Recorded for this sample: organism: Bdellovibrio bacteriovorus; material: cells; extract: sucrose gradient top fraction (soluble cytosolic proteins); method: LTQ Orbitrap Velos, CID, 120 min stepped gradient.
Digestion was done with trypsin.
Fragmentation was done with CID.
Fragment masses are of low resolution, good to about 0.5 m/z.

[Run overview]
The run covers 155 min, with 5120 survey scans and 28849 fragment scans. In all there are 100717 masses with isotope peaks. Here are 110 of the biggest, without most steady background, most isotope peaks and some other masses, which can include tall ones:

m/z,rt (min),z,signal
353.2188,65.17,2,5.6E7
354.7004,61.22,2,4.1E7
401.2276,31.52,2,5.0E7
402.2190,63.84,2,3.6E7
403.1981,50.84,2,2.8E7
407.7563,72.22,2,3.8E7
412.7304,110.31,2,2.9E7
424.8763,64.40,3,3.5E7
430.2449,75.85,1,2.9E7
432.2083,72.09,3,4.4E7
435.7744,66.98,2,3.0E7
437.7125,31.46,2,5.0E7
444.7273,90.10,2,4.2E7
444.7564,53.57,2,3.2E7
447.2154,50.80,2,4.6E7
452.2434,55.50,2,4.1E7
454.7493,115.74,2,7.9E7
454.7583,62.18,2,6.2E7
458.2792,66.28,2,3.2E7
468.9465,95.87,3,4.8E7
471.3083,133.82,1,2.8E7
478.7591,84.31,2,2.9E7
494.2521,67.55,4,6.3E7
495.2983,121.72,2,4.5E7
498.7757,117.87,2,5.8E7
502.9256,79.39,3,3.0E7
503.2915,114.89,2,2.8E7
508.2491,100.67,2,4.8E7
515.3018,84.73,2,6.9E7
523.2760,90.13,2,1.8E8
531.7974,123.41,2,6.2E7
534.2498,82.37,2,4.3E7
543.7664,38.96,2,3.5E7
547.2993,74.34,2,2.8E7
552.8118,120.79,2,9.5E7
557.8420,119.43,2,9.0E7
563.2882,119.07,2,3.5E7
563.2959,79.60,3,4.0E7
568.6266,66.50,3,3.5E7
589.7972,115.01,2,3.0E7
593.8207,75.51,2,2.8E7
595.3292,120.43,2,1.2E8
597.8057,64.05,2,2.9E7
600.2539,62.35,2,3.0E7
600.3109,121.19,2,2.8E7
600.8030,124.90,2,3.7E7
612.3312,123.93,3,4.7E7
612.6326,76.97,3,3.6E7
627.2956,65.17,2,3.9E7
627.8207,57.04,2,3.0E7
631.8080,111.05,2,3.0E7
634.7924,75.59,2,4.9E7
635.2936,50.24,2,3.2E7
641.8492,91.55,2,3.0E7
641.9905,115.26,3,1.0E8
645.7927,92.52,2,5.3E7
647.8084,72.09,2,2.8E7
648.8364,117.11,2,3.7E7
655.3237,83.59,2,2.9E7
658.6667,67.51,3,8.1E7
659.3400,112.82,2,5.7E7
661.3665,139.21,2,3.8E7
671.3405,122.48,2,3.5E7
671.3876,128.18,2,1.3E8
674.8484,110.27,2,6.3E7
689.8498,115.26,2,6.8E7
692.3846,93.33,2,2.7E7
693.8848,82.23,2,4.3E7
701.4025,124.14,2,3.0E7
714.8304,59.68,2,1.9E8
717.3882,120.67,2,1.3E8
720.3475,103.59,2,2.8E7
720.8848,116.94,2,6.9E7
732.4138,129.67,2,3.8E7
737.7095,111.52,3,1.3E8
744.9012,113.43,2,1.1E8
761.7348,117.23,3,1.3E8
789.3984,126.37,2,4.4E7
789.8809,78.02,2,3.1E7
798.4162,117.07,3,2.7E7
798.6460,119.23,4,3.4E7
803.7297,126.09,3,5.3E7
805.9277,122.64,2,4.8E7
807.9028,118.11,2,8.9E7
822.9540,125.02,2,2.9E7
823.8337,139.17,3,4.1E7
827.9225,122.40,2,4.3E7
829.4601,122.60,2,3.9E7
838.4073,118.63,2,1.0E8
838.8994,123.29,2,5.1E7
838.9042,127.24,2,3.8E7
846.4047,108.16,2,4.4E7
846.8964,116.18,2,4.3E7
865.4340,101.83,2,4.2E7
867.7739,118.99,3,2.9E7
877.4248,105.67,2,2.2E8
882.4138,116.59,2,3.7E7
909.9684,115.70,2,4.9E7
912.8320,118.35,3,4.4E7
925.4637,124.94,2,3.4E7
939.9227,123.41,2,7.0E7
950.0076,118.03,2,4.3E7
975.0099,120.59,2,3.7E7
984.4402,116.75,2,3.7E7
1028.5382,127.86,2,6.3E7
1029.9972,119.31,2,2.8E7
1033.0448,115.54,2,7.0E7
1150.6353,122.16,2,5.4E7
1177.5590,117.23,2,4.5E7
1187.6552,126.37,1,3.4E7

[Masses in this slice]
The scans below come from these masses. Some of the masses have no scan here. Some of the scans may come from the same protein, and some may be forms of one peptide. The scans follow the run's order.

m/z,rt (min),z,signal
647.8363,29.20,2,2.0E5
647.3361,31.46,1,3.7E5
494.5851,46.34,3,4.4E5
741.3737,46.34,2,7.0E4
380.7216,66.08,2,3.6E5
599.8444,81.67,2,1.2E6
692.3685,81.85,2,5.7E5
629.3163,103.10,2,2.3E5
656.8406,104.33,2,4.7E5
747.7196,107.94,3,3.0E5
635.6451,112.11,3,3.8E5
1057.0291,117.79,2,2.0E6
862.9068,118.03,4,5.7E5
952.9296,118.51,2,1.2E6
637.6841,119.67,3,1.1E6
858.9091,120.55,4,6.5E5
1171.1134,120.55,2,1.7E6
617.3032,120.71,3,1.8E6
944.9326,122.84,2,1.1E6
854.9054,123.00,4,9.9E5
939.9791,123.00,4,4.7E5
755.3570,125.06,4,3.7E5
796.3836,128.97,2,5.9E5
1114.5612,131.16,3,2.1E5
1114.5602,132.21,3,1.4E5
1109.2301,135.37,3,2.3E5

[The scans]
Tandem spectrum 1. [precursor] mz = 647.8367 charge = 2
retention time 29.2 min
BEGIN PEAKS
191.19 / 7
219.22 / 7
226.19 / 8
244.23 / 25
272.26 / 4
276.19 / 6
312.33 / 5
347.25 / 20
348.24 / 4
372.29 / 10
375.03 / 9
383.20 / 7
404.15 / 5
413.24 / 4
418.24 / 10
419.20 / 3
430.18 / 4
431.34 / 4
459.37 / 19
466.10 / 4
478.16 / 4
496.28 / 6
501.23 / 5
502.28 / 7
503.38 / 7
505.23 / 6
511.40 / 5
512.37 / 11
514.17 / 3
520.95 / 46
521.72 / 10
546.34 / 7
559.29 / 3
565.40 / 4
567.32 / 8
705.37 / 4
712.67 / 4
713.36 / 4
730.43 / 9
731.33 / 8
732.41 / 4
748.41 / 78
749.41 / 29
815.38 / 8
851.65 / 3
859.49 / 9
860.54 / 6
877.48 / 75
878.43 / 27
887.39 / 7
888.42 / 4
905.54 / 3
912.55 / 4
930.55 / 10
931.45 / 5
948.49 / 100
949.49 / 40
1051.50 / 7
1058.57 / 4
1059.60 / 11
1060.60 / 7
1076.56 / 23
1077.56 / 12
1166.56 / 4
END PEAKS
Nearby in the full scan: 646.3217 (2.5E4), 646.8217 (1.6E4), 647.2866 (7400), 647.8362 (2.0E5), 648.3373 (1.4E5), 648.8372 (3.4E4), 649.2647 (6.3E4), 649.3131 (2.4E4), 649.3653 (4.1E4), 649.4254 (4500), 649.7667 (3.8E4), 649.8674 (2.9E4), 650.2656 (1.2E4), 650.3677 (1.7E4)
Best candidate: AFQAETTSSKPK [near certain]
From: Leucine--tRNA ligase (leuS, Q6MQU3)
Annotation: 191.19 [a2]; 219.22 [b2]; 226.19 [y2-H2O]; 244.23 [y2]; 347.25 [b3]; 372.29 [y3]; 375.03 [y7 2+]; 418.24 [b4]; 419.20 [b4 isotope]; 459.37 [y4]; 546.34 [y5]; 730.43 [y7-H2O]; 748.41 [y7]; 749.41 [b7]; 859.49 [y8-H2O]; 877.48 [y8]; 878.43 [y8 isotope]; 905.54 [b9-H2O]; 930.55 [y9-H2O]; 948.49 [y9]; 949.49 [y9 isotope]; 1051.50 [b10]; 1058.57 [y10-H2O]; 1059.60 [y10-NH3]; 1060.60 [y10-NH3 isotope]; 1076.56 [y10]; 1077.56 [y10 isotope]

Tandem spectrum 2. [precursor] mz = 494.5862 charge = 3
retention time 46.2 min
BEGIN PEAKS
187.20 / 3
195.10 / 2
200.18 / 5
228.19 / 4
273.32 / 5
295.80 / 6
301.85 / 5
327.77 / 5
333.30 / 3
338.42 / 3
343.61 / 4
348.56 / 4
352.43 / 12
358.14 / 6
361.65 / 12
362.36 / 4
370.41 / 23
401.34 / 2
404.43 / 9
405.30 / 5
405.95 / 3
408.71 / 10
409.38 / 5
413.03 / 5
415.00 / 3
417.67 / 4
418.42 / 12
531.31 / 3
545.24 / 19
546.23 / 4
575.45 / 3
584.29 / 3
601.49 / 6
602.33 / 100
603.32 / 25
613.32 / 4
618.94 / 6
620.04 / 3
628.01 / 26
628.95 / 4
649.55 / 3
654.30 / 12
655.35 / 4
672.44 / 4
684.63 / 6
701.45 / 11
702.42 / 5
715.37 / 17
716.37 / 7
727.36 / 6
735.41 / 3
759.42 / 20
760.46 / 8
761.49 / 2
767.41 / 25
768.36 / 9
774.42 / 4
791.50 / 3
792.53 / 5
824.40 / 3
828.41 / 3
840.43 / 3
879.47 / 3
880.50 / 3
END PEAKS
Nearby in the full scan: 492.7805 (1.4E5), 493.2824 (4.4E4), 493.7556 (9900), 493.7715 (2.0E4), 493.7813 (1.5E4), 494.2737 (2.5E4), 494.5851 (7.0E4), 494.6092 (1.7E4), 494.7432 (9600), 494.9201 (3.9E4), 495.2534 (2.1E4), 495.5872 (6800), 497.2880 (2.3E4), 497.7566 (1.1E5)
Best candidate: LAHQGM[+15.9949]ILGPDGEK [near certain]
From: Leucine--tRNA ligase (leuS, Q6MQU3)
Annotation: 545.24 [y5]; 546.23 [y5 isotope]; 584.29 [y6-H2O]; 602.33 [y6]; 603.32 [y6 isotope]; 654.30 [b6]; 655.35 [b6 isotope]; 715.37 [y7]; 716.37 [y7 isotope]; 767.41 [b7]; 768.36 [b7 isotope]; 828.41 [y8]

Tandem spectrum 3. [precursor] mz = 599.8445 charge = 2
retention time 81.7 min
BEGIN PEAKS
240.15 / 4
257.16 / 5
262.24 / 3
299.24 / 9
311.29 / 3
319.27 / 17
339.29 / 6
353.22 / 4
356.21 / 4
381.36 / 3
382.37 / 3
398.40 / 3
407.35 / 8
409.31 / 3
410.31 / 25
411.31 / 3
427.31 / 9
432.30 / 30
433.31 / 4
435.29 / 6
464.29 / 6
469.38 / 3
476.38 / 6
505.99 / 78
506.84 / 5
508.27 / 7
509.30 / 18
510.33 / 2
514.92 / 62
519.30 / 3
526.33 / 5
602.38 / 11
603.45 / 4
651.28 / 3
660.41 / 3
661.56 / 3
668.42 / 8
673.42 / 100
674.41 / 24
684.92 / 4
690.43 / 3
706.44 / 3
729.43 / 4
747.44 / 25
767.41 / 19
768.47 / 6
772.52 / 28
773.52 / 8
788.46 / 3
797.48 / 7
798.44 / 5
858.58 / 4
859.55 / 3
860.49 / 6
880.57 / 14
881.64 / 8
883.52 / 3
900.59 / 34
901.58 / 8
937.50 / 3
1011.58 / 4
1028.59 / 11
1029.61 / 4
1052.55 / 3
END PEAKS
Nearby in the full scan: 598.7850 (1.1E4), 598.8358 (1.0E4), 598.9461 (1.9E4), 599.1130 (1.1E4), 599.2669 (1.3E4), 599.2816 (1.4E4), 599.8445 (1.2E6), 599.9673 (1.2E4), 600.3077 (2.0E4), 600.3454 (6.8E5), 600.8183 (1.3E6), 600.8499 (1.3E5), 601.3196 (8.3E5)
Best candidate: AVQQVAAVLGDK [near certain]
From: Leucine--tRNA ligase (leuS, Q6MQU3)
Annotation: 262.24 [y2]; 299.24 [b3]; 319.27 [y3]; 409.31 [b4-H2O]; 410.31 [b4-NH3]; 411.31 [b4-NH3 isotope]; 427.31 [b4]; 432.30 [y4]; 433.31 [y4 isotope]; 505.99 [y10-H2O 2+]; 508.27 [b5-H2O]; 509.30 [b5-NH3]; 510.33 [b5-NH3 isotope]; 514.92 [y10 2+]; 526.33 [b5]; 602.38 [y6]; 603.45 [y6 isotope]; 668.42 [b7]; 673.42 [y7]; 674.41 [y7 isotope]; 767.41 [b8]; 768.47 [b8 isotope]; 772.52 [y8]; 773.52 [y8 isotope]; 880.57 [b9]; 881.64 [b9 isotope]; 883.52 [y9-NH3]; 900.59 [y9]; 901.58 [y9 isotope]; 937.50 [b10]; 1011.58 [y10-NH3]; 1028.59 [y10]; 1029.61 [y10 isotope]; 1052.55 [b11]

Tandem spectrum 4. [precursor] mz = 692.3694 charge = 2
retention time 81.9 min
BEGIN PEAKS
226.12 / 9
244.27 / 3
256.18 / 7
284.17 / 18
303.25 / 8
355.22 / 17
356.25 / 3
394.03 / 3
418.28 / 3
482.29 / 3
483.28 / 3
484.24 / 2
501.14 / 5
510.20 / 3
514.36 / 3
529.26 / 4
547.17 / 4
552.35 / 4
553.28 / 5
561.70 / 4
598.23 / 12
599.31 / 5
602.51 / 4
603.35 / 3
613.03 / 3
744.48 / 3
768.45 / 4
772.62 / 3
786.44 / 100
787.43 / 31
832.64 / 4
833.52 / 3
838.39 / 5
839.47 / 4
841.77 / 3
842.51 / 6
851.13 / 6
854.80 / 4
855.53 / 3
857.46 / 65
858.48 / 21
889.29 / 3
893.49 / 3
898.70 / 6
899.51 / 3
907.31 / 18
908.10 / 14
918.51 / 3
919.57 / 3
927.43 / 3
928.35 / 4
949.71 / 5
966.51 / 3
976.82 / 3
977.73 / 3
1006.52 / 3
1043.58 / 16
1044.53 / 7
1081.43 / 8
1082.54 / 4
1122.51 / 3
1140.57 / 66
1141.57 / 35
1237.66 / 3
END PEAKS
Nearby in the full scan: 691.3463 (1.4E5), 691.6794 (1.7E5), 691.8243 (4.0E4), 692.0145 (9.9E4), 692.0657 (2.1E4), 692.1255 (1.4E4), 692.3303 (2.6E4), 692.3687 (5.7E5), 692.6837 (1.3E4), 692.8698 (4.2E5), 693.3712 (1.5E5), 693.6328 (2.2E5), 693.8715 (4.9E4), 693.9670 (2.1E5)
Best candidate: DKPWAPTGIDGVK [near certain]
From: Leucine--tRNA ligase (leuS, Q6MQU3)
Annotation: 226.12 [b2-H2O]; 303.25 [y3]; 418.28 [y4]; 510.20 [b4-NH3]; 514.36 [y5-NH3]; 598.23 [b5]; 599.31 [b5 isotope]; 786.44 [y8]; 787.43 [y8 isotope]; 857.46 [y9]; 858.48 [y9 isotope]; 966.51 [b9]; 1043.58 [y10]; 1044.53 [y10 isotope]; 1081.43 [b10]; 1082.54 [b10 isotope]; 1122.51 [y11-H2O]; 1140.57 [y11]; 1141.57 [y11 isotope]; 1237.66 [b12]

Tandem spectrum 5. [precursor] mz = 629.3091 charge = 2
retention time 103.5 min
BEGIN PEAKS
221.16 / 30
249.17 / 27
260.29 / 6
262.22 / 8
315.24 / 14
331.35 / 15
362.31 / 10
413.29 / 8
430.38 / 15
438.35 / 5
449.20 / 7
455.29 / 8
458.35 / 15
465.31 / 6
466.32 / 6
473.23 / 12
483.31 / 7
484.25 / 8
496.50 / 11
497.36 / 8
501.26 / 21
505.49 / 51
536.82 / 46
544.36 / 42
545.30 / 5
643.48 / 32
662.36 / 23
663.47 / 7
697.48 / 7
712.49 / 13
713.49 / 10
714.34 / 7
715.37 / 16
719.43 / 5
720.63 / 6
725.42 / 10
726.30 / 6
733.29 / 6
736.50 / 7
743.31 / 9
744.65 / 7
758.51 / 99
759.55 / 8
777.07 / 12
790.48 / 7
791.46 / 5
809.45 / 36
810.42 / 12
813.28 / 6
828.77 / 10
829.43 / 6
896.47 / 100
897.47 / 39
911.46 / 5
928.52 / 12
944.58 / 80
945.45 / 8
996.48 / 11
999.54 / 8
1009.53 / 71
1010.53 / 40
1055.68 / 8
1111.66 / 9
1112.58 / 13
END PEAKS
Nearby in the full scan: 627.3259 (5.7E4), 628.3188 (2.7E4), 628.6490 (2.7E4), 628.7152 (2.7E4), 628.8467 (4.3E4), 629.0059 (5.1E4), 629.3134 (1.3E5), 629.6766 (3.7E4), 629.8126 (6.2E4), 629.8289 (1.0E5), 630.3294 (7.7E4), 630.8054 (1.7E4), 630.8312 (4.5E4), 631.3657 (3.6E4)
Best candidate: TFISFM[+15.9949]GPVDK [very likely]
From: Leucine--tRNA ligase (leuS, Q6MQU3)
Annotation: 221.16 [a2]; 249.17 [b2]; 262.22 [y2]; 362.31 [b3]; 449.20 [b4]; 458.35 [y4]; 496.50 [y9-H2O 2+]; 505.49 [y9 2+]; 662.36 [y6]; 663.47 [y6 isotope]; 715.37 [a6]; 725.42 [b6-H2O]; 743.31 [b6]; 809.45 [y7]; 810.42 [y7 isotope]; 896.47 [y8]; 996.48 [b9]; 1009.53 [y9]; 1010.53 [y9 isotope]; 1111.66 [b10]

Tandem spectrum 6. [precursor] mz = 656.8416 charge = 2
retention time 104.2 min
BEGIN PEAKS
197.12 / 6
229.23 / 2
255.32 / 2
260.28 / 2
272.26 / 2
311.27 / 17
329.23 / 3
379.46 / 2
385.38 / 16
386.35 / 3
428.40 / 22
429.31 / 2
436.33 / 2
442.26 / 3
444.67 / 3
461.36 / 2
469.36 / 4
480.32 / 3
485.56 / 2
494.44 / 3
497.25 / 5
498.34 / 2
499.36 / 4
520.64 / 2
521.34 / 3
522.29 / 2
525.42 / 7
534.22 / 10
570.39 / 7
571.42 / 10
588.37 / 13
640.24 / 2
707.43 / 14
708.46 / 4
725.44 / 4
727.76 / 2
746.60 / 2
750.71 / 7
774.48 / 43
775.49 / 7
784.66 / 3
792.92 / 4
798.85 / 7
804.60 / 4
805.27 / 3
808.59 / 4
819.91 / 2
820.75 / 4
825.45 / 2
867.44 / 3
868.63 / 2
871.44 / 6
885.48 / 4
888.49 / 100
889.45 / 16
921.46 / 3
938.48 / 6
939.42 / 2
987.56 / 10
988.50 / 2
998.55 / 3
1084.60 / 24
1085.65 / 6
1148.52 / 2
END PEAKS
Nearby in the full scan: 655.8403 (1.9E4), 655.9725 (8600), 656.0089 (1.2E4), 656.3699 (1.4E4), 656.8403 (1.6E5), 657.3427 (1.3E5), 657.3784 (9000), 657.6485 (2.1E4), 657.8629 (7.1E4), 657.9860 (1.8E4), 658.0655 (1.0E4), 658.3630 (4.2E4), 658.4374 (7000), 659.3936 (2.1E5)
Best candidate: EVPVNWC[+57.0215]PALK [near certain]
From: Leucine--tRNA ligase (leuS, Q6MQU3)
Annotation: 229.23 [b2]; 260.28 [y2]; 428.40 [y4]; 429.31 [y4 isotope]; 494.44 [y8 2+]; 521.34 [b5-H2O]; 570.39 [y5-H2O]; 571.42 [y5-NH3]; 588.37 [y5]; 707.43 [b6-H2O]; 725.44 [b6]; 774.48 [y6]; 775.49 [y6 isotope]; 867.44 [b7-H2O]; 871.44 [y7-NH3]; 885.48 [b7]; 888.49 [y7]; 889.45 [y7 isotope]; 987.56 [y8]; 988.50 [y8 isotope]; 1084.60 [y9]; 1085.65 [y9 isotope]; 1148.52 [b10-H2O]

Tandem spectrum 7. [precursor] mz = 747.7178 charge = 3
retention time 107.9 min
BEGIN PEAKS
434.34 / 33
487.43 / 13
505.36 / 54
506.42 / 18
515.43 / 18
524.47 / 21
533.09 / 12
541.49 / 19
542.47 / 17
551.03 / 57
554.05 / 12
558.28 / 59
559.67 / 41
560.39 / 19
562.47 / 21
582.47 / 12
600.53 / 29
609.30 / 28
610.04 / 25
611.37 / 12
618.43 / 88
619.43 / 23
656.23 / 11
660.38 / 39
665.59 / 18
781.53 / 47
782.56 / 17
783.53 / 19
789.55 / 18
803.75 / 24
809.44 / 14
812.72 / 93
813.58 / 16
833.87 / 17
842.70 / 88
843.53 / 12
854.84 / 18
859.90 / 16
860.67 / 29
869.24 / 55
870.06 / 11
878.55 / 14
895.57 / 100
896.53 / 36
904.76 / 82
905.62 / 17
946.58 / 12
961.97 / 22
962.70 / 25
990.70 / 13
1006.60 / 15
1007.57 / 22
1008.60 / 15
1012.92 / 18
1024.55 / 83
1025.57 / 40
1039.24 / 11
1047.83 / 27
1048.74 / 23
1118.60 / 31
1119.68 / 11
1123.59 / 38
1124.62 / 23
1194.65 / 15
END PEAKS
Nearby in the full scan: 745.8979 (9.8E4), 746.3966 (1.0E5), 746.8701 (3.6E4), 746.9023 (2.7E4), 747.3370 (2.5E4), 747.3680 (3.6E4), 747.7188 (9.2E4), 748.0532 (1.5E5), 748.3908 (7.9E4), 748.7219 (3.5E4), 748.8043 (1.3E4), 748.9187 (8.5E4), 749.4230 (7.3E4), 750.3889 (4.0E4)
Best candidate: KITSQPQYTAVENYIADTAK [near certain]
From: Leucine--tRNA ligase (leuS, Q6MQU3)
Annotation: 434.34 [y4]; 505.36 [y5]; 506.42 [y5 isotope]; 524.47 [b9 2+]; 551.03 [b10-H2O 2+]; 558.28 [b5]; 559.67 [b10 2+]; 562.47 [y10 2+]; 618.43 [y6]; 619.43 [y6 isotope]; 781.53 [y7]; 782.56 [y7 isotope]; 783.53 [b7]; 812.72 [b14 2+]; 842.70 [y15 2+]; 869.24 [b15 2+]; 878.55 [y8-NH3]; 895.57 [y8]; 896.53 [y8 isotope]; 904.76 [b16 2+]; 946.58 [b8]; 961.97 [b17 2+]; 1006.60 [y9-H2O]; 1007.57 [y9-NH3]; 1008.60 [y9-NH3 isotope]; 1012.92 [b18 2+]; 1024.55 [y9]; 1025.57 [y9 isotope]; 1039.24 [b19-H2O 2+]; 1118.60 [b10]; 1119.68 [b10 isotope]; 1123.59 [y10]; 1124.62 [y10 isotope]; 1194.65 [y11]

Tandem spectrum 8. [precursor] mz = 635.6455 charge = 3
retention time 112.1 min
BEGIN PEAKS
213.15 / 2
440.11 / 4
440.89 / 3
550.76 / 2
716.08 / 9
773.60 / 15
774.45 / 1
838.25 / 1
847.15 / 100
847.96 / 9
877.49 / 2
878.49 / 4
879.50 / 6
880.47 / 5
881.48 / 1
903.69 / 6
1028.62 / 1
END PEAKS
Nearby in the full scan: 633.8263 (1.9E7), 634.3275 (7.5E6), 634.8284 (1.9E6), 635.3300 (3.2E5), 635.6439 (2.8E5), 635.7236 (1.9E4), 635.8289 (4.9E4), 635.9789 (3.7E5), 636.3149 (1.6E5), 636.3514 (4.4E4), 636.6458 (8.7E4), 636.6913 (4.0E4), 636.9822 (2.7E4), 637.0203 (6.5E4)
Best candidate: VLFDC[+57.0215]GLVTHDEPFQK [very likely]
From: Leucine--tRNA ligase (leuS, Q6MQU3)
Annotation: 213.15 [b2]; 716.08 [y12 2+]; 773.60 [y13 2+]; 847.15 [y14 2+]; 903.69 [y15 2+]

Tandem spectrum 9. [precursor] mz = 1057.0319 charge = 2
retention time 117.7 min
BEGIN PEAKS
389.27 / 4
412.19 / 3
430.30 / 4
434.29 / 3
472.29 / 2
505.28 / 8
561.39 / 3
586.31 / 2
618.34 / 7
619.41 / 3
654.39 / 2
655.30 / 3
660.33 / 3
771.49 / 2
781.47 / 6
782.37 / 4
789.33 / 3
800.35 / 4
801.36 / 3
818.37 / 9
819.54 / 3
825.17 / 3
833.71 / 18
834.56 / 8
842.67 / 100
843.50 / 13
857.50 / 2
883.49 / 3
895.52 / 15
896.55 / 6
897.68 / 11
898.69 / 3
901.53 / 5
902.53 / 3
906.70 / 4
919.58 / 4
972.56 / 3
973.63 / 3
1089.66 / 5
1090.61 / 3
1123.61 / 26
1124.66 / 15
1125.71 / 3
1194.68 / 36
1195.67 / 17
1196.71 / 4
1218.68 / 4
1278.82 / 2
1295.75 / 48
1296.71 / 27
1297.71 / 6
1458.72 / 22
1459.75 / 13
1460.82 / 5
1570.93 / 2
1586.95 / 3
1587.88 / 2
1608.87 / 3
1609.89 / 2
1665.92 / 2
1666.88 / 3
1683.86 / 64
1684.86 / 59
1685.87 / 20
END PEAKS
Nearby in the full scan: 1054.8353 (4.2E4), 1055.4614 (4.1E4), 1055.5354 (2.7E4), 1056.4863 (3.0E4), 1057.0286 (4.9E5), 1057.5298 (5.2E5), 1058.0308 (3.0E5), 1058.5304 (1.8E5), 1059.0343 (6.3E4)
Against scan 7, this peptide measures about 128.08 Da lighter. The peaks in common include that scan's y4, y5, y6, y7, y8, y10, y11 and y15 2+. Shifted by that mass: that scan's b5 to 430.30 (b4 here), b7 to 655.30 (b6 here), b8 to 818.37 (b7 here).
Best candidate: ITSQPQYTAVENYIADTAK [near certain]
From: Leucine--tRNA ligase (leuS, Q6MQU3)
Annotation: 412.19 [b4-H2O]; 430.30 [b4]; 434.29 [y4]; 505.28 [y5]; 618.34 [y6]; 619.41 [y6 isotope]; 655.30 [b6]; 781.47 [y7]; 782.37 [y7 isotope]; 800.35 [b7-H2O]; 818.37 [b7]; 819.54 [b7 isotope]; 833.71 [y15-H2O 2+]; 842.67 [y15 2+]; 895.52 [y8]; 896.55 [y8 isotope]; 897.68 [y16-H2O 2+]; 901.53 [b8-H2O]; 906.70 [y16 2+]; 919.58 [b8]; 972.56 [b9-H2O]; 1089.66 [b10]; 1090.61 [b10 isotope]; 1123.61 [y10]; 1124.66 [y10 isotope]; 1194.68 [y11]; 1195.67 [y11 isotope]; 1218.68 [b11]; 1295.75 [y12]; 1296.71 [y12 isotope]; 1458.72 [y13]; 1459.75 [y13 isotope]; 1586.95 [y14]; 1587.88 [y14 isotope]; 1608.87 [b14]; 1609.89 [b14 isotope]; 1665.92 [y15-H2O]; 1666.88 [y15-NH3]; 1683.86 [y15]; 1684.86 [y15 isotope]

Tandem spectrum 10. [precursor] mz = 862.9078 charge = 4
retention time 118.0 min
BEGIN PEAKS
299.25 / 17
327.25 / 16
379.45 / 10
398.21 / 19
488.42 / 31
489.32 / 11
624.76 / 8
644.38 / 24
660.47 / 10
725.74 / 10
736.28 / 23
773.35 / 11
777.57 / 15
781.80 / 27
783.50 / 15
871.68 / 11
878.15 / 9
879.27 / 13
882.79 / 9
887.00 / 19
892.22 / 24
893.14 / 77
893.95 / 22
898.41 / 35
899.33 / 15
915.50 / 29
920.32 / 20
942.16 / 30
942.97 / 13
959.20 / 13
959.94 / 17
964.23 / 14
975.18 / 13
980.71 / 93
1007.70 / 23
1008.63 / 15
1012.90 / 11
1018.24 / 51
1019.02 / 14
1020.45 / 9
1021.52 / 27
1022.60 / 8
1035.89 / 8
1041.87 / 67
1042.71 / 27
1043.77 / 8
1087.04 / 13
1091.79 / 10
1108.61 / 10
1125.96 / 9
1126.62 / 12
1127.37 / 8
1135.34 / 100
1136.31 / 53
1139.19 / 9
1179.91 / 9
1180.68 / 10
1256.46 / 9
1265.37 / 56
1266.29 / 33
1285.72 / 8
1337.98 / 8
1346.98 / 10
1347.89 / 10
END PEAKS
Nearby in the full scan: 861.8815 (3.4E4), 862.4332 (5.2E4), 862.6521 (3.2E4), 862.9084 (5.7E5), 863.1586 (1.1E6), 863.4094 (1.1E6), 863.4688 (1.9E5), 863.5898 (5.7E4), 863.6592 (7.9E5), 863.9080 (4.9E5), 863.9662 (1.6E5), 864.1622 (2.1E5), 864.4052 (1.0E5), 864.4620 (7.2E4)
Best candidate: YYALDM[+15.9949]FPYPSASGLHVGHM[+15.9949]ASYTPGDIISR [near certain]
From: Leucine--tRNA ligase (leuS, Q6MQU3)
Annotation: 299.25 [a2]; 327.25 [b2]; 379.45 [y7 2+]; 398.21 [b3]; 488.42 [y4]; 489.32 [y4 isotope]; 660.47 [y6]; 773.35 [b6]; 879.27 [y16 2+]; 893.14 [y25 3+]; 898.41 [b24 3+]; 915.50 [b16 2+]; 920.32 [b7]; 964.23 [y18 2+]; 1007.70 [y19 2+]; 1018.24 [y28 3+]; 1021.52 [y9]; 1022.60 [y9 isotope]; 1041.87 [y29 3+]; 1108.61 [y10]; 1135.34 [y22 2+]; 1180.68 [b9]; 1265.37 [y24 2+]; 1346.98 [b24 2+]

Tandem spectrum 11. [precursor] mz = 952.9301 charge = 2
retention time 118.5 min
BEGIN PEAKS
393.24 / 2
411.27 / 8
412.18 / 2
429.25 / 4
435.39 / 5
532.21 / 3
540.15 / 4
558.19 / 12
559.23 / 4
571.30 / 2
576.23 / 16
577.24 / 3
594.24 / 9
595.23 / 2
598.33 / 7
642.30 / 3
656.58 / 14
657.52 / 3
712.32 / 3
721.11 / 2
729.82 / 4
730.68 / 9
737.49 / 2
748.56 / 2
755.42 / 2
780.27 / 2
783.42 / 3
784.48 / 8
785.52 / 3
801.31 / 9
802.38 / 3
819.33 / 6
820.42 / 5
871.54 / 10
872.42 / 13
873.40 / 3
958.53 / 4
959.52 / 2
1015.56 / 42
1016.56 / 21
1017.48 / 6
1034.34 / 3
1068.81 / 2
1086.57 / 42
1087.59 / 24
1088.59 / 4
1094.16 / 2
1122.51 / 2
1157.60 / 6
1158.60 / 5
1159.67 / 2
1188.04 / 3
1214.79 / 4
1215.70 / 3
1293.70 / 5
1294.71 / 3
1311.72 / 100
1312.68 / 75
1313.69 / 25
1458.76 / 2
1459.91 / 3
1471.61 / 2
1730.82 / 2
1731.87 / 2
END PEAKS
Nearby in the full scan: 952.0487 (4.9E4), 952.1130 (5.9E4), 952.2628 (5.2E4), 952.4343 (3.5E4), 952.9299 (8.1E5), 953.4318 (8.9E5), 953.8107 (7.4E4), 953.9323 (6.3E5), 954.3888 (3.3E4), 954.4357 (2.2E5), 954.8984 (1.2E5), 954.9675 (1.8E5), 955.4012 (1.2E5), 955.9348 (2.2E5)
Best candidate: ETDTM[+15.9949]PGAAGSSWYFLR [near certain]
From: Leucine--tRNA ligase (leuS, Q6MQU3)
Annotation: 429.25 [b4-H2O]; 435.39 [y3]; 576.23 [b5-H2O]; 594.24 [b5]; 595.23 [b5 isotope]; 598.33 [y4]; 656.58 [y12 2+]; 729.82 [y13 2+]; 784.48 [y5]; 785.52 [y5 isotope]; 801.31 [b8-H2O]; 819.33 [b8]; 871.54 [y6]; 872.42 [b9-H2O]; 958.53 [y7]; 959.52 [y7 isotope]; 1015.56 [y8]; 1016.56 [y8 isotope]; 1034.34 [b11]; 1086.57 [y9]; 1087.59 [y9 isotope]; 1157.60 [y10]; 1158.60 [y10 isotope]; 1214.79 [y11]; 1215.70 [y11 isotope]; 1293.70 [y12-H2O]; 1311.72 [y12]; 1312.68 [y12 isotope]; 1458.76 [y13]; 1730.82 [b16]; 1731.87 [b16 isotope]

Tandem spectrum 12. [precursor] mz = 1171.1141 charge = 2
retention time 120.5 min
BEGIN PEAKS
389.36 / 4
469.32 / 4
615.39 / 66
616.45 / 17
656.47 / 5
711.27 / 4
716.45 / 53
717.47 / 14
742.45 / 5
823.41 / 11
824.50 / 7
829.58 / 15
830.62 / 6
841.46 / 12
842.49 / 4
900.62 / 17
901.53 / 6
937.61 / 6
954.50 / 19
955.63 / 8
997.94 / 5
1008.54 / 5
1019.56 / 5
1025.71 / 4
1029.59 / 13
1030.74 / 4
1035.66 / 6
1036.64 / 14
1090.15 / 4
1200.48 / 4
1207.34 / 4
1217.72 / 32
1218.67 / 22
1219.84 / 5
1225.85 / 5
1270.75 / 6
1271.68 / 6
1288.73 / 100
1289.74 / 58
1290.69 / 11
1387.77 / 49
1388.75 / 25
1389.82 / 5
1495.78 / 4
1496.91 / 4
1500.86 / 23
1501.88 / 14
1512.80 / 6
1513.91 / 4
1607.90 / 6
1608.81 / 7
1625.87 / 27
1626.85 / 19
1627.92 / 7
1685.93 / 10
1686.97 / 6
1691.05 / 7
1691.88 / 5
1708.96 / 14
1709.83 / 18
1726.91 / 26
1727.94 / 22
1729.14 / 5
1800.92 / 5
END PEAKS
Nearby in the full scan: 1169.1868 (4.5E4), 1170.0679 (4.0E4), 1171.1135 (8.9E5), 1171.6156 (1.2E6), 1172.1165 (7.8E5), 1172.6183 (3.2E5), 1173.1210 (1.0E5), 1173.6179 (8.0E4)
Best candidate: LVVNDDGQLVATSEALTPEIEK [near certain]
From: Leucine--tRNA ligase (leuS, Q6MQU3)
Annotation: 389.36 [y3]; 615.39 [y5]; 616.45 [y5 isotope]; 656.47 [b6]; 716.45 [y6]; 717.47 [y6 isotope]; 823.41 [b8-H2O]; 829.58 [y7]; 830.62 [y7 isotope]; 841.46 [b8]; 842.49 [b8 isotope]; 900.62 [y8]; 901.53 [y8 isotope]; 937.61 [b9-NH3]; 954.50 [b9]; 955.63 [b9 isotope]; 1025.71 [a10]; 1029.59 [y9]; 1030.74 [y9 isotope]; 1035.66 [b10-H2O]; 1036.64 [b10-NH3]; 1217.72 [y11]; 1218.67 [y11 isotope]; 1225.85 [b12]; 1270.75 [y12-H2O]; 1288.73 [y12]; 1289.74 [y12 isotope]; 1387.77 [y13]; 1388.75 [y13 isotope]; 1495.78 [b15-NH3]; 1496.91 [b15-NH3 isotope]; 1500.86 [y14]; 1501.88 [y14 isotope]; 1512.80 [b15]; 1513.91 [b15 isotope]; 1607.90 [b16-H2O]; 1608.81 [b16-NH3]; 1625.87 [b16]; 1626.85 [b16 isotope]; 1685.93 [y16]; 1686.97 [y16 isotope]; 1708.96 [b17-H2O]; 1709.83 [b17-NH3]; 1726.91 [b17]; 1727.94 [b17 isotope]; 1800.92 [y17]

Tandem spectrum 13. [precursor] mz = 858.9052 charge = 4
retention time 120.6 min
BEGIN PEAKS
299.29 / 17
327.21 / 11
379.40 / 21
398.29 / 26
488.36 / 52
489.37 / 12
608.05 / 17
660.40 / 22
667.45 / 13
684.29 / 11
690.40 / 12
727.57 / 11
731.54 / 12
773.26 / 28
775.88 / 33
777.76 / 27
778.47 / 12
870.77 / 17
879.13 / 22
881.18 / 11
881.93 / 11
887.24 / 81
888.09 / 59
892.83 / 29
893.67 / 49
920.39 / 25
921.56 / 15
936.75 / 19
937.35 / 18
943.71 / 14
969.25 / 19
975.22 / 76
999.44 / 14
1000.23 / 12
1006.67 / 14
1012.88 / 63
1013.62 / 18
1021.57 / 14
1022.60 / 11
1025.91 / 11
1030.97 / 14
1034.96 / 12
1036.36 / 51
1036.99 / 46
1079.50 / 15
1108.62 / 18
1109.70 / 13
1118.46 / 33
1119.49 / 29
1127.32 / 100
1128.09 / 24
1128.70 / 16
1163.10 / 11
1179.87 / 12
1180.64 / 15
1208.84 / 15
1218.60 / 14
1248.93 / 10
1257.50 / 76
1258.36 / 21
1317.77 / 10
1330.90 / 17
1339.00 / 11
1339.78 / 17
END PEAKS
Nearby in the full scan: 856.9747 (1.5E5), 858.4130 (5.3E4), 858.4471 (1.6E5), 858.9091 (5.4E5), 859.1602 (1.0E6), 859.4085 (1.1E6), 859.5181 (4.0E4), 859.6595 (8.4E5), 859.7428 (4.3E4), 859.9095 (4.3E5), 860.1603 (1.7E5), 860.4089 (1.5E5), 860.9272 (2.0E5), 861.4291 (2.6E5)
Compared with scan 10, this peptide measures about 16.01 Da lighter. Shared peaks include that scan's b6, b7, b9, y4, y6, y7 2+, y9 and y10. Moved by the same mass, divided by the ion's charge: that scan's y22 2+ to 1127.32, y24 2+ to 1257.50, y28 3+ to 1012.88, y29 3+ to 1036.36.
Best candidate: YYALDM[+15.9949]FPYPSASGLHVGHMASYTPGDIISR [near certain]
From: Leucine--tRNA ligase (leuS, Q6MQU3)
Annotation: 327.21 [b2]; 379.40 [y7 2+]; 398.29 [b3]; 488.36 [y4]; 489.37 [y4 isotope]; 660.40 [y6]; 773.26 [b6]; 775.88 [b21 3+]; 920.39 [b7]; 921.56 [b7 isotope]; 936.75 [y26 3+]; 975.22 [y27 3+]; 999.44 [b8-H2O or y19 2+]; 1012.88 [y28 3+]; 1021.57 [y9]; 1022.60 [y9 isotope]; 1034.96 [y20 2+]; 1036.36 [y29 3+]; 1108.62 [y10]; 1109.70 [y10 isotope]; 1127.32 [y22 2+]; 1163.10 [b21 2+]; 1180.64 [b9]; 1208.84 [y23 2+]; 1257.50 [y24 2+]; 1330.90 [y25 2+]

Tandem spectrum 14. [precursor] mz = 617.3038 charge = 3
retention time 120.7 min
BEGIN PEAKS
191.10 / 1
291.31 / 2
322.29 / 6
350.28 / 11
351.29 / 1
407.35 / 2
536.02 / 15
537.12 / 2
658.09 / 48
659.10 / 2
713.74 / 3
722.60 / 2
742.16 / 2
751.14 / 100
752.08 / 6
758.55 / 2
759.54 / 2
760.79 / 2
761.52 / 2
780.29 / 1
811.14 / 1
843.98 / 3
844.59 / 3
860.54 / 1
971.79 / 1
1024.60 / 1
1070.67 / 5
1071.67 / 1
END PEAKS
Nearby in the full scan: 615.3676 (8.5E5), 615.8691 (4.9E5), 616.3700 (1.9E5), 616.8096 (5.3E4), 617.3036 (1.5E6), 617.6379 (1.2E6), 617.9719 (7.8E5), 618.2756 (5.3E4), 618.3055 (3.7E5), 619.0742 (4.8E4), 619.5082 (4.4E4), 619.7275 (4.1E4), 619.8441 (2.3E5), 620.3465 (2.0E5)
Best candidate: YWGEPFPIVHFADGSK [near certain]
From: Leucine--tRNA ligase (leuS, Q6MQU3)
Annotation: 291.31 [y3]; 322.29 [a2]; 350.28 [b2]; 351.29 [b2 isotope]; 407.35 [b3]; 536.02 [y10 2+]; 658.09 [y12 2+]; 742.16 [y14-H2O 2+]; 751.14 [y14 2+]; 761.52 [y7]; 860.54 [y8]; 1070.67 [y10]

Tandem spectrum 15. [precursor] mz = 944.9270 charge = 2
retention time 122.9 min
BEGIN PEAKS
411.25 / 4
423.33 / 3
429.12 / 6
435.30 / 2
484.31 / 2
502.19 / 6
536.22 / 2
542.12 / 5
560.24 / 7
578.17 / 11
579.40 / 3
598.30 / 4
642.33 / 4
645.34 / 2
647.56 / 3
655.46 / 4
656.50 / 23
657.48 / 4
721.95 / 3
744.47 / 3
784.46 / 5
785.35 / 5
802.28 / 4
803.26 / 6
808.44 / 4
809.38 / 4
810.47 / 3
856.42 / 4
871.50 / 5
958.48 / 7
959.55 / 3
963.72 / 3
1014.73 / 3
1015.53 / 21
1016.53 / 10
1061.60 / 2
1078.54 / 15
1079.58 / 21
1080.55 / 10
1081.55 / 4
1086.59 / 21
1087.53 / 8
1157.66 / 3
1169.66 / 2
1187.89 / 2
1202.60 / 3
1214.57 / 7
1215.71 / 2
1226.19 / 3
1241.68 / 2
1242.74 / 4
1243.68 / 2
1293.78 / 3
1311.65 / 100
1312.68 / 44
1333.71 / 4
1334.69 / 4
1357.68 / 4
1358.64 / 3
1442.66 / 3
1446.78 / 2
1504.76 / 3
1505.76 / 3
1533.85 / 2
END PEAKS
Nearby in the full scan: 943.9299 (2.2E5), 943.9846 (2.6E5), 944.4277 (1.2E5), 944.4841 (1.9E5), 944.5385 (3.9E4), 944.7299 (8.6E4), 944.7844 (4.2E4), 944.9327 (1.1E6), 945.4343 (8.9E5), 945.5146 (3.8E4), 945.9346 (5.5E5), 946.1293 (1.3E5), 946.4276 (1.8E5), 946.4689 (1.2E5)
Against scan 11, the neutral mass is about 16.01 Da lighter. The peaks in common include that scan's y6, y7, y8, y9, y10, y11, y12 and y12 2+. Moved by the same mass, divided by the ion's charge: scan 11's b5 to 578.17, b8 to 803.26, y13 to 1442.66, y13 2+ to 721.95.
Best candidate: ETDTMPGAAGSSWYFLR [near certain]
From: Leucine--tRNA ligase (leuS, Q6MQU3)
Annotation: 429.12 [b4-H2O]; 435.30 [y3]; 560.24 [b5-H2O]; 578.17 [b5]; 598.30 [y4]; 656.50 [y12 2+]; 721.95 [y13 2+]; 784.46 [y5]; 785.35 [b8-H2O]; 803.26 [b8]; 856.42 [b9-H2O]; 871.50 [y6]; 958.48 [y7]; 959.55 [y7 isotope]; 1015.53 [y8]; 1016.53 [y8 isotope]; 1086.59 [y9]; 1157.66 [y10]; 1214.57 [y11]; 1215.71 [y11 isotope]; 1311.65 [y12]; 1312.68 [y12 isotope]; 1442.66 [y13]

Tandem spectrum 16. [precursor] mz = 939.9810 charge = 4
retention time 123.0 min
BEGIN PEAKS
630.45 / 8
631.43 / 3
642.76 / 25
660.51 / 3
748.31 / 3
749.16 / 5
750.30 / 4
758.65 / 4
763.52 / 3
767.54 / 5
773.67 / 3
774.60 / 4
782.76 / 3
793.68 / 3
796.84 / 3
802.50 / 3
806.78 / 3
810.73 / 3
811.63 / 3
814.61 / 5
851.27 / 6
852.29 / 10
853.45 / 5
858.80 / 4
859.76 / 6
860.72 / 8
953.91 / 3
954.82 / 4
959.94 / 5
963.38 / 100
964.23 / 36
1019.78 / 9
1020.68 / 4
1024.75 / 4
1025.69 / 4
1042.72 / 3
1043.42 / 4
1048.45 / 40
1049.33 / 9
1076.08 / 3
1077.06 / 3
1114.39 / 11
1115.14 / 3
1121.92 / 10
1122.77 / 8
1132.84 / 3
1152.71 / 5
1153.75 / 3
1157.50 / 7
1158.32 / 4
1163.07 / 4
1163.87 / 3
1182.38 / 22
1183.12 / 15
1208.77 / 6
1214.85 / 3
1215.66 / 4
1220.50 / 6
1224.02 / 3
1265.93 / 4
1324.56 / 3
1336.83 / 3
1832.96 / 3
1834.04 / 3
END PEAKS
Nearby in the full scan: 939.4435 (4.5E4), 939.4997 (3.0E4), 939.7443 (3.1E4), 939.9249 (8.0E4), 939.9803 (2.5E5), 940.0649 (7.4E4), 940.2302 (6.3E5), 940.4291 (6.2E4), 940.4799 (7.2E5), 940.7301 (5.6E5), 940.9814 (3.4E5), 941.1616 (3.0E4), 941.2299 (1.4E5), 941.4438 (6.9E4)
Best candidate: VNGFNVLHPMGYDAFGLPAEQYAIQTGVHPAITTK [near certain]
From: Leucine--tRNA ligase (leuS, Q6MQU3)
Annotation: 630.45 [y6]; 642.76 [y18 3+]; 767.54 [y7]; 814.61 [y15 2+]; 860.72 [b16 2+]; 963.38 [y18 2+]; 1019.78 [y19 2+]; 1024.75 [y10]; 1025.69 [y10 isotope]; 1048.45 [y20 2+]; 1114.39 [y31 3+]; 1121.92 [y21 2+]; 1152.71 [y11]; 1153.75 [y11 isotope]; 1182.38 [y33 3+]; 1214.85 [y23 2+]; 1265.93 [y12]; 1336.83 [y13]; 1832.96 [b17]; 1834.04 [b17 isotope]

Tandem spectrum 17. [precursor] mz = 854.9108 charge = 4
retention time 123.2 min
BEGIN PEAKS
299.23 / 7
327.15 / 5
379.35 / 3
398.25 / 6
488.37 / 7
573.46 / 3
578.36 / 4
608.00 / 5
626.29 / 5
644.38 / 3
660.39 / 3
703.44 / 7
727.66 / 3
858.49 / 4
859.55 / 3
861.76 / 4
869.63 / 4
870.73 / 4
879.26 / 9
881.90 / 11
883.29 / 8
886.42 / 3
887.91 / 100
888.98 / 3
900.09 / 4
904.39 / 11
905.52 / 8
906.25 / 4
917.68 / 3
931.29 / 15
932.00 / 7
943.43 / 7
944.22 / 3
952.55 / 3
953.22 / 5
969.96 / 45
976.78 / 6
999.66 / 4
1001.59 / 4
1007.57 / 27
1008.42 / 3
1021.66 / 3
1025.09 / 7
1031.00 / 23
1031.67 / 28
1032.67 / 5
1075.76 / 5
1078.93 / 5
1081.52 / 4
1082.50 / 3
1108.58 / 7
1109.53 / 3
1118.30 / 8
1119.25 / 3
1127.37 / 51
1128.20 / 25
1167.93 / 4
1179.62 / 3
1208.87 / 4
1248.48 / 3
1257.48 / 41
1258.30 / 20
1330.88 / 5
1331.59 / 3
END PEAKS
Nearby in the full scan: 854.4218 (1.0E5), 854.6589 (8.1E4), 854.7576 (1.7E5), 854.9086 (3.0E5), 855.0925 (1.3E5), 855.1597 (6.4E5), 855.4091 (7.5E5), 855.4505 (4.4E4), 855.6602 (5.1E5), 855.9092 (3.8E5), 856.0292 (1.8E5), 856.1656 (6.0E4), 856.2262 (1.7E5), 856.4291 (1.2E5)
Against scan 13, this peptide measures about 15.98 Da lighter. Recurring here: scan 13's b2, b3, y4, y6, y9, y10, y22 2+ and y24 2+. Shifted by that mass, divided by the ion's charge: scan 13's b7 to 904.39, y26 3+ to 931.29, y27 3+ to 969.96, y28 3+ to 1007.57, y29 3+ to 1031.00.
Best candidate: YYALDMFPYPSASGLHVGHMASYTPGDIISR [near certain]
From: Leucine--tRNA ligase (leuS, Q6MQU3)
Annotation: 299.23 [a2]; 327.15 [b2]; 398.25 [b3]; 488.37 [y4]; 626.29 [b5]; 660.39 [y6]; 858.49 [y8]; 886.42 [b7-H2O]; 904.39 [b7]; 905.52 [b7 isotope]; 931.29 [y26 3+]; 969.96 [y27 3+]; 999.66 [y19 2+]; 1001.59 [b8]; 1007.57 [y28 3+]; 1021.66 [y9]; 1031.00 [y29 3+]; 1108.58 [y10]; 1109.53 [y10 isotope]; 1127.37 [y22 2+]; 1179.62 [y11]; 1257.48 [y24 2+]

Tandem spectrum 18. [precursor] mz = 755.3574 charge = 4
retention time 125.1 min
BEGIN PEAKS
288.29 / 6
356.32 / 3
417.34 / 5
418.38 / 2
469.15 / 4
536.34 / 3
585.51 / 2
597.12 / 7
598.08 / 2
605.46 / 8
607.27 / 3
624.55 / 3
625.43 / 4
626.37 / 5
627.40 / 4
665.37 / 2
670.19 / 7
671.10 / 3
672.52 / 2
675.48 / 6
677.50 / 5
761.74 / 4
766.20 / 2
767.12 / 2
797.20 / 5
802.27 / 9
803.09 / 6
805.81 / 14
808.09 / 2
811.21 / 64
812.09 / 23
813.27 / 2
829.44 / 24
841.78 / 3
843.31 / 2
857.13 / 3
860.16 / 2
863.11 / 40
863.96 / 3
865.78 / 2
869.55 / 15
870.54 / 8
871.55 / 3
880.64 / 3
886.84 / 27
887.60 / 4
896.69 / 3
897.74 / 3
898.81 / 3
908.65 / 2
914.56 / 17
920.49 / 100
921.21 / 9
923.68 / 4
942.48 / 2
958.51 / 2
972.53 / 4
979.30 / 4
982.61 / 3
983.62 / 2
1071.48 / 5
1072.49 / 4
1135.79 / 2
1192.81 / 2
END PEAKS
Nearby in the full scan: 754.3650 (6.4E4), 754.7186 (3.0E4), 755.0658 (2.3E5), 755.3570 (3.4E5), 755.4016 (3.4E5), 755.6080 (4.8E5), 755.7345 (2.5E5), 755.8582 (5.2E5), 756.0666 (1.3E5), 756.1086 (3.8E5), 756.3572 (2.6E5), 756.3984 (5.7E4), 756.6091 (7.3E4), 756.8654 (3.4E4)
Best candidate: no confident match

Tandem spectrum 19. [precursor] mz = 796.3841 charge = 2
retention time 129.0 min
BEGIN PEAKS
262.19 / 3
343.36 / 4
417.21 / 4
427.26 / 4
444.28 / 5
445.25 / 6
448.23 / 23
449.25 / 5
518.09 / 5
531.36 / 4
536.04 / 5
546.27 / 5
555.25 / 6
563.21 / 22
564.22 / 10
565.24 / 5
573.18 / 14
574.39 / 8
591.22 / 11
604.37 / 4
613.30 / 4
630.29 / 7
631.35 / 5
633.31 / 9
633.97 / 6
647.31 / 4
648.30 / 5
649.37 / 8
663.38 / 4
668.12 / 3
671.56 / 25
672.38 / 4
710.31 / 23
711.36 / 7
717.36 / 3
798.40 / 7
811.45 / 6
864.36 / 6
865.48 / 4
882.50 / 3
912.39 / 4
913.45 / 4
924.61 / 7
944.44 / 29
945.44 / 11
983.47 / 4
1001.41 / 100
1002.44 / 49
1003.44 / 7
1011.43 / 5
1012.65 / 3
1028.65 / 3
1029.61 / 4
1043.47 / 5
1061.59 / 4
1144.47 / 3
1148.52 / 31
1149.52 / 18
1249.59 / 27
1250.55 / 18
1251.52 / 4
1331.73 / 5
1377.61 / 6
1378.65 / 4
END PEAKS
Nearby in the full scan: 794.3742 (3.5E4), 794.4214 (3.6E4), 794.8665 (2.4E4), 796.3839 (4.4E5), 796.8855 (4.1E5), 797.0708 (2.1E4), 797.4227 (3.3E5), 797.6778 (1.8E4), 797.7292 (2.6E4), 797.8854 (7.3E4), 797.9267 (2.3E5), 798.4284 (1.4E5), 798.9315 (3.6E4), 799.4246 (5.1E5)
Best candidate: TLQTFGFSFDWSR [near certain]
From: Leucine--tRNA ligase (leuS, Q6MQU3)
Annotation: 262.19 [y2]; 427.26 [b4-NH3]; 444.28 [b4]; 448.23 [y3]; 449.25 [y3 isotope]; 546.27 [y4-NH3]; 563.21 [y4]; 564.22 [y4 isotope]; 573.18 [b5-H2O]; 591.22 [b5]; 630.29 [b6-H2O]; 648.30 [b6]; 710.31 [y5]; 711.36 [y5 isotope]; 864.36 [b8-H2O]; 882.50 [b8]; 944.44 [y7]; 945.44 [y7 isotope]; 983.47 [y8-H2O]; 1001.41 [y8]; 1002.44 [y8 isotope]; 1011.43 [b9-H2O]; 1029.61 [b9]; 1144.47 [b10]; 1148.52 [y9]; 1149.52 [y9 isotope]; 1249.59 [y10]; 1250.55 [y10 isotope]; 1377.61 [y11]; 1378.65 [y11 isotope]

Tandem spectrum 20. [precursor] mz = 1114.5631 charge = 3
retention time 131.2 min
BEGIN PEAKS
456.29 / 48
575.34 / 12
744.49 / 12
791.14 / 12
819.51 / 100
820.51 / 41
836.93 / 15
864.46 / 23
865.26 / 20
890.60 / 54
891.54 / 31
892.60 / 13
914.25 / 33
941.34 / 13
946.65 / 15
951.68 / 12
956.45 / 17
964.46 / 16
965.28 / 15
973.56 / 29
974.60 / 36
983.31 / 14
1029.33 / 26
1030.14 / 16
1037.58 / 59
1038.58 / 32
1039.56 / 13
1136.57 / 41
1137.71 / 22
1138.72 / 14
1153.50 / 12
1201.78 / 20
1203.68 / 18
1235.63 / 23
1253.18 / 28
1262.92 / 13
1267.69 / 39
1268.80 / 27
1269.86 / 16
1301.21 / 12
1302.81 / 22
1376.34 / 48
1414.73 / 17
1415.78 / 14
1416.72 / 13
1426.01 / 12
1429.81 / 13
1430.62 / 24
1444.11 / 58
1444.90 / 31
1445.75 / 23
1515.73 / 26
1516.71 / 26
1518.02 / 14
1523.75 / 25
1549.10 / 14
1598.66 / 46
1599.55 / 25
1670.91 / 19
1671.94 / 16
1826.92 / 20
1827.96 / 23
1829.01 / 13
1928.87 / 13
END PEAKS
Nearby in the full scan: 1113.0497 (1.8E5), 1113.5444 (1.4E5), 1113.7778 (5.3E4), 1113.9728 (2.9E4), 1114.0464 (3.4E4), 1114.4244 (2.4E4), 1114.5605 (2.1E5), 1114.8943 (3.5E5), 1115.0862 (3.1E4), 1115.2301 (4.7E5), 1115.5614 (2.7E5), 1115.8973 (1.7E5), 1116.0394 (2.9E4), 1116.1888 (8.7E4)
Best candidate: DTFEVFTTRPDTLFGVTFMVM[+15.9949]APEHPLVK [near certain]
From: Leucine--tRNA ligase (leuS, Q6MQU3)
Annotation: 456.29 [y4]; 819.51 [y7]; 820.51 [y7 isotope]; 836.93 [y15 2+]; 864.46 [b15 2+]; 890.60 [y8]; 891.54 [y8 isotope]; 914.25 [b16 2+]; 941.34 [b8]; 964.46 [b17 2+]; 1037.58 [y9]; 1038.58 [y9 isotope]; 1136.57 [y10]; 1137.71 [y10 isotope]; 1153.50 [b20 2+]; 1253.18 [b22-H2O 2+]; 1267.69 [y11]; 1268.80 [y11 isotope]; 1414.73 [y12]; 1415.78 [y12 isotope]; 1444.11 [b25 2+]; 1515.73 [y13]; 1516.71 [y13 isotope]; 1523.75 [b13]; 1549.10 [b27 2+]; 1598.66 [b28 2+]; 1670.91 [b14]; 1826.92 [b16]; 1827.96 [b16 isotope]

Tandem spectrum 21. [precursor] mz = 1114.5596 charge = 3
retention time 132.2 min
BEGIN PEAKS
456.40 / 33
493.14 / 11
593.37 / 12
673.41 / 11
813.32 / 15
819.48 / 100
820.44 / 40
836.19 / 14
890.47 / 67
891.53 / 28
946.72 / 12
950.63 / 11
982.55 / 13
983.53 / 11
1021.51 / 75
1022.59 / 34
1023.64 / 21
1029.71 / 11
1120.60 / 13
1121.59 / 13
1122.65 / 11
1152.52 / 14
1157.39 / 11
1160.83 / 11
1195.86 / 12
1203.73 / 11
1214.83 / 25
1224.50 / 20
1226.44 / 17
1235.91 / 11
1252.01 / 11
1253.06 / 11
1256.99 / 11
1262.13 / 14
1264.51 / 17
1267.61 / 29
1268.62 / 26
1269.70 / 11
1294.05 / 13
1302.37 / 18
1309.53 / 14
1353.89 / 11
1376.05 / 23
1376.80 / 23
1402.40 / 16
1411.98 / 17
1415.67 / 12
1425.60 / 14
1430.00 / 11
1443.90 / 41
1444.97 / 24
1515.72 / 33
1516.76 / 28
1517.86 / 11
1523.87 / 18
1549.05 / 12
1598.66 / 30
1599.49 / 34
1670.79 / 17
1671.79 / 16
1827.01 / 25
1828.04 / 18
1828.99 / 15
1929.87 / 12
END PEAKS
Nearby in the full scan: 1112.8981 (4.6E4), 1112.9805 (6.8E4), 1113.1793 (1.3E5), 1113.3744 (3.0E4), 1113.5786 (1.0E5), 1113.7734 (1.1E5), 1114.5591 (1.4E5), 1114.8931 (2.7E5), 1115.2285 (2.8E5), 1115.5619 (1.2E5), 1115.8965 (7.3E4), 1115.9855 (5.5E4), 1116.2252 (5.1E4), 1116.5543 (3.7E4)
Same precursor as scan 20. A modification may sit on another residue here, which would move the fragments between the two sites. Shared peaks include that scan's b25 2+, b27 2+, b28 2+, y4, y7, y8, y11 and y13.
Best candidate: DTFEVFTTRPDTLFGVTFM[+15.9949]VMAPEHPLVK [near certain]
From: Leucine--tRNA ligase (leuS, Q6MQU3)
Annotation: 456.40 [y4]; 493.14 [b4]; 593.37 [y5]; 819.48 [y7]; 820.44 [y7 isotope]; 836.19 [b14 2+ or y15 2+]; 890.47 [y8]; 891.53 [y8 isotope]; 950.63 [y25 3+]; 1021.51 [y9]; 1022.59 [y9 isotope]; 1120.60 [y10]; 1152.52 [b20-NH3 2+ or b20-H2O 2+]; 1226.44 [b21 2+]; 1252.01 [y22 2+]; 1253.06 [b22-H2O 2+]; 1262.13 [b22 2+]; 1267.61 [y11]; 1268.62 [y11 isotope]; 1302.37 [y23 2+]; 1309.53 [b11]; 1376.05 [y24 2+]; 1425.60 [y25 2+]; 1443.90 [b25 2+]; 1515.72 [y13]; 1516.76 [y13 isotope]; 1523.87 [b13]; 1549.05 [b27 2+]; 1598.66 [b28 2+]; 1670.79 [b14]; 1827.01 [b16]; 1828.04 [b16 isotope]

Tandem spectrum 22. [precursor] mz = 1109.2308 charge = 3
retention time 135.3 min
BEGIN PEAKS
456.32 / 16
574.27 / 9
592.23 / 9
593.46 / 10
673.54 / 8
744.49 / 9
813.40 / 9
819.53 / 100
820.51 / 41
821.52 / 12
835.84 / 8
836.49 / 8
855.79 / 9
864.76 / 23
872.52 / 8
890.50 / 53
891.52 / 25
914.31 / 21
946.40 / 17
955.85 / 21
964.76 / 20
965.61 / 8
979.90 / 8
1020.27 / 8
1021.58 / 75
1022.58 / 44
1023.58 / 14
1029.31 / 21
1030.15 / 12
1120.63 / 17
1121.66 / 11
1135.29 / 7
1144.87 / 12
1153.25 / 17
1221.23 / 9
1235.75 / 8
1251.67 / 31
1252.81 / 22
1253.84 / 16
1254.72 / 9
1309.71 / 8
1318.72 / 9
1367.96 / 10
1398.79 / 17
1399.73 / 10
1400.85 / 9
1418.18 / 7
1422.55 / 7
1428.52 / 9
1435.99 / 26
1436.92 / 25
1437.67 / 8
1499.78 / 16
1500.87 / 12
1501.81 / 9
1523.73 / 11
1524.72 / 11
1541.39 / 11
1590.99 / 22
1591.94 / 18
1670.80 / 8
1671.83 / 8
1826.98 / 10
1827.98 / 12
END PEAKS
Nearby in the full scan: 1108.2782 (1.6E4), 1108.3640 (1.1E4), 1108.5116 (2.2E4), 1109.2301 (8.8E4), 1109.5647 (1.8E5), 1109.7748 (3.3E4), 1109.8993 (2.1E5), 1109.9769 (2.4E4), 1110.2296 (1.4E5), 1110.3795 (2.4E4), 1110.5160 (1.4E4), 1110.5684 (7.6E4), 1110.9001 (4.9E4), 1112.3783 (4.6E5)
Relative to scan 21, this peptide measures about 15.99 Da lighter. Recurring here: scan 21's b14, b16, y4, y5, y7, y8, y9 and y10. Shifted by that mass, divided by the ion's charge: scan 21's b25 2+ to 1435.99, y11 to 1251.67, y13 to 1499.78, y24 2+ to 1367.96.
Best candidate: DTFEVFTTRPDTLFGVTFMVMAPEHPLVK [near certain]
From: Leucine--tRNA ligase (leuS, Q6MQU3)
Annotation: 456.32 [y4]; 574.27 [b5-H2O]; 592.23 [b5]; 593.46 [y5]; 819.53 [y7]; 820.51 [y7 isotope]; 835.84 [b14 2+]; 864.76 [b15 2+]; 872.52 [y8-H2O]; 890.50 [y8]; 891.52 [y8 isotope]; 914.31 [b16 2+]; 964.76 [b17 2+]; 1021.58 [y9]; 1022.58 [y9 isotope]; 1120.63 [y10]; 1121.66 [y10 isotope]; 1153.25 [b20 2+]; 1251.67 [y11]; 1252.81 [y11 isotope]; 1309.71 [b11]; 1367.96 [y24 2+]; 1398.79 [y12]; 1399.73 [y12 isotope]; 1435.99 [b25 2+]; 1499.78 [y13]; 1500.87 [y13 isotope]; 1523.73 [b13]; 1524.72 [b13 isotope]; 1670.80 [b14]; 1671.83 [b14 isotope]; 1826.98 [b16]; 1827.98 [b16 isotope]

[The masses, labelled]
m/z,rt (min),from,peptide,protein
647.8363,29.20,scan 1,AFQAETTSSKPK,leuS
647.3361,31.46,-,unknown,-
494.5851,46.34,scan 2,LAHQGM[+15.9949]ILGPDGEK,leuS
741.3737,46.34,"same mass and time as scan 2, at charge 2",LAHQGM[+15.9949]ILGPDGEK,leuS
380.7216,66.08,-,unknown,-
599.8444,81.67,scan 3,AVQQVAAVLGDK,leuS
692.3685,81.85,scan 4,DKPWAPTGIDGVK,leuS
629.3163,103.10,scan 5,TFISFM[+15.9949]GPVDK,leuS
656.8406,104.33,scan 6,EVPVNWC[+57.0215]PALK,leuS
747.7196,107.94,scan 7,KITSQPQYTAVENYIADTAK,leuS
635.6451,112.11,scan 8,VLFDC[+57.0215]GLVTHDEPFQK,leuS
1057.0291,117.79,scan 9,ITSQPQYTAVENYIADTAK,leuS
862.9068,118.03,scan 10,YYALDM[+15.9949]FPYPSASGLHVGHM[+15.9949]ASYTPGDIISR,leuS
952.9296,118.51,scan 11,ETDTM[+15.9949]PGAAGSSWYFLR,leuS
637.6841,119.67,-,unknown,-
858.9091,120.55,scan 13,YYALDM[+15.9949]FPYPSASGLHVGHMASYTPGDIISR,leuS
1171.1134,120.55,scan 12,LVVNDDGQLVATSEALTPEIEK,leuS
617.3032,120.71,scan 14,YWGEPFPIVHFADGSK,leuS
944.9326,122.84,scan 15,ETDTMPGAAGSSWYFLR,leuS
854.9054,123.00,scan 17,YYALDMFPYPSASGLHVGHMASYTPGDIISR,leuS
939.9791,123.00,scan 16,VNGFNVLHPMGYDAFGLPAEQYAIQTGVHPAITTK,leuS
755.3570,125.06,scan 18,unknown,-
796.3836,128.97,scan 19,TLQTFGFSFDWSR,leuS
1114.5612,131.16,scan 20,DTFEVFTTRPDTLFGVTFMVM[+15.9949]APEHPLVK,leuS
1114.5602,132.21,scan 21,DTFEVFTTRPDTLFGVTFM[+15.9949]VMAPEHPLVK,leuS
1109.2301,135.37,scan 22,DTFEVFTTRPDTLFGVTFMVMAPEHPLVK,leuS

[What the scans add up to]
- Scans 1, 2, 3, 4, 5, 6, 7, 8, 9, 10, 11, 12, 13, 14, 15, 16, 17, 19, 20, 21 and 22: 16 peptides of Leucine--tRNA ligase (leuS, Q6MQU3). These scans cover residues 21-63, 67-101, 110-122, 152-162, 239-287, 418-433, 479-495, 540-569, 594-617, 626-647 and 767-778 of its 796 residues.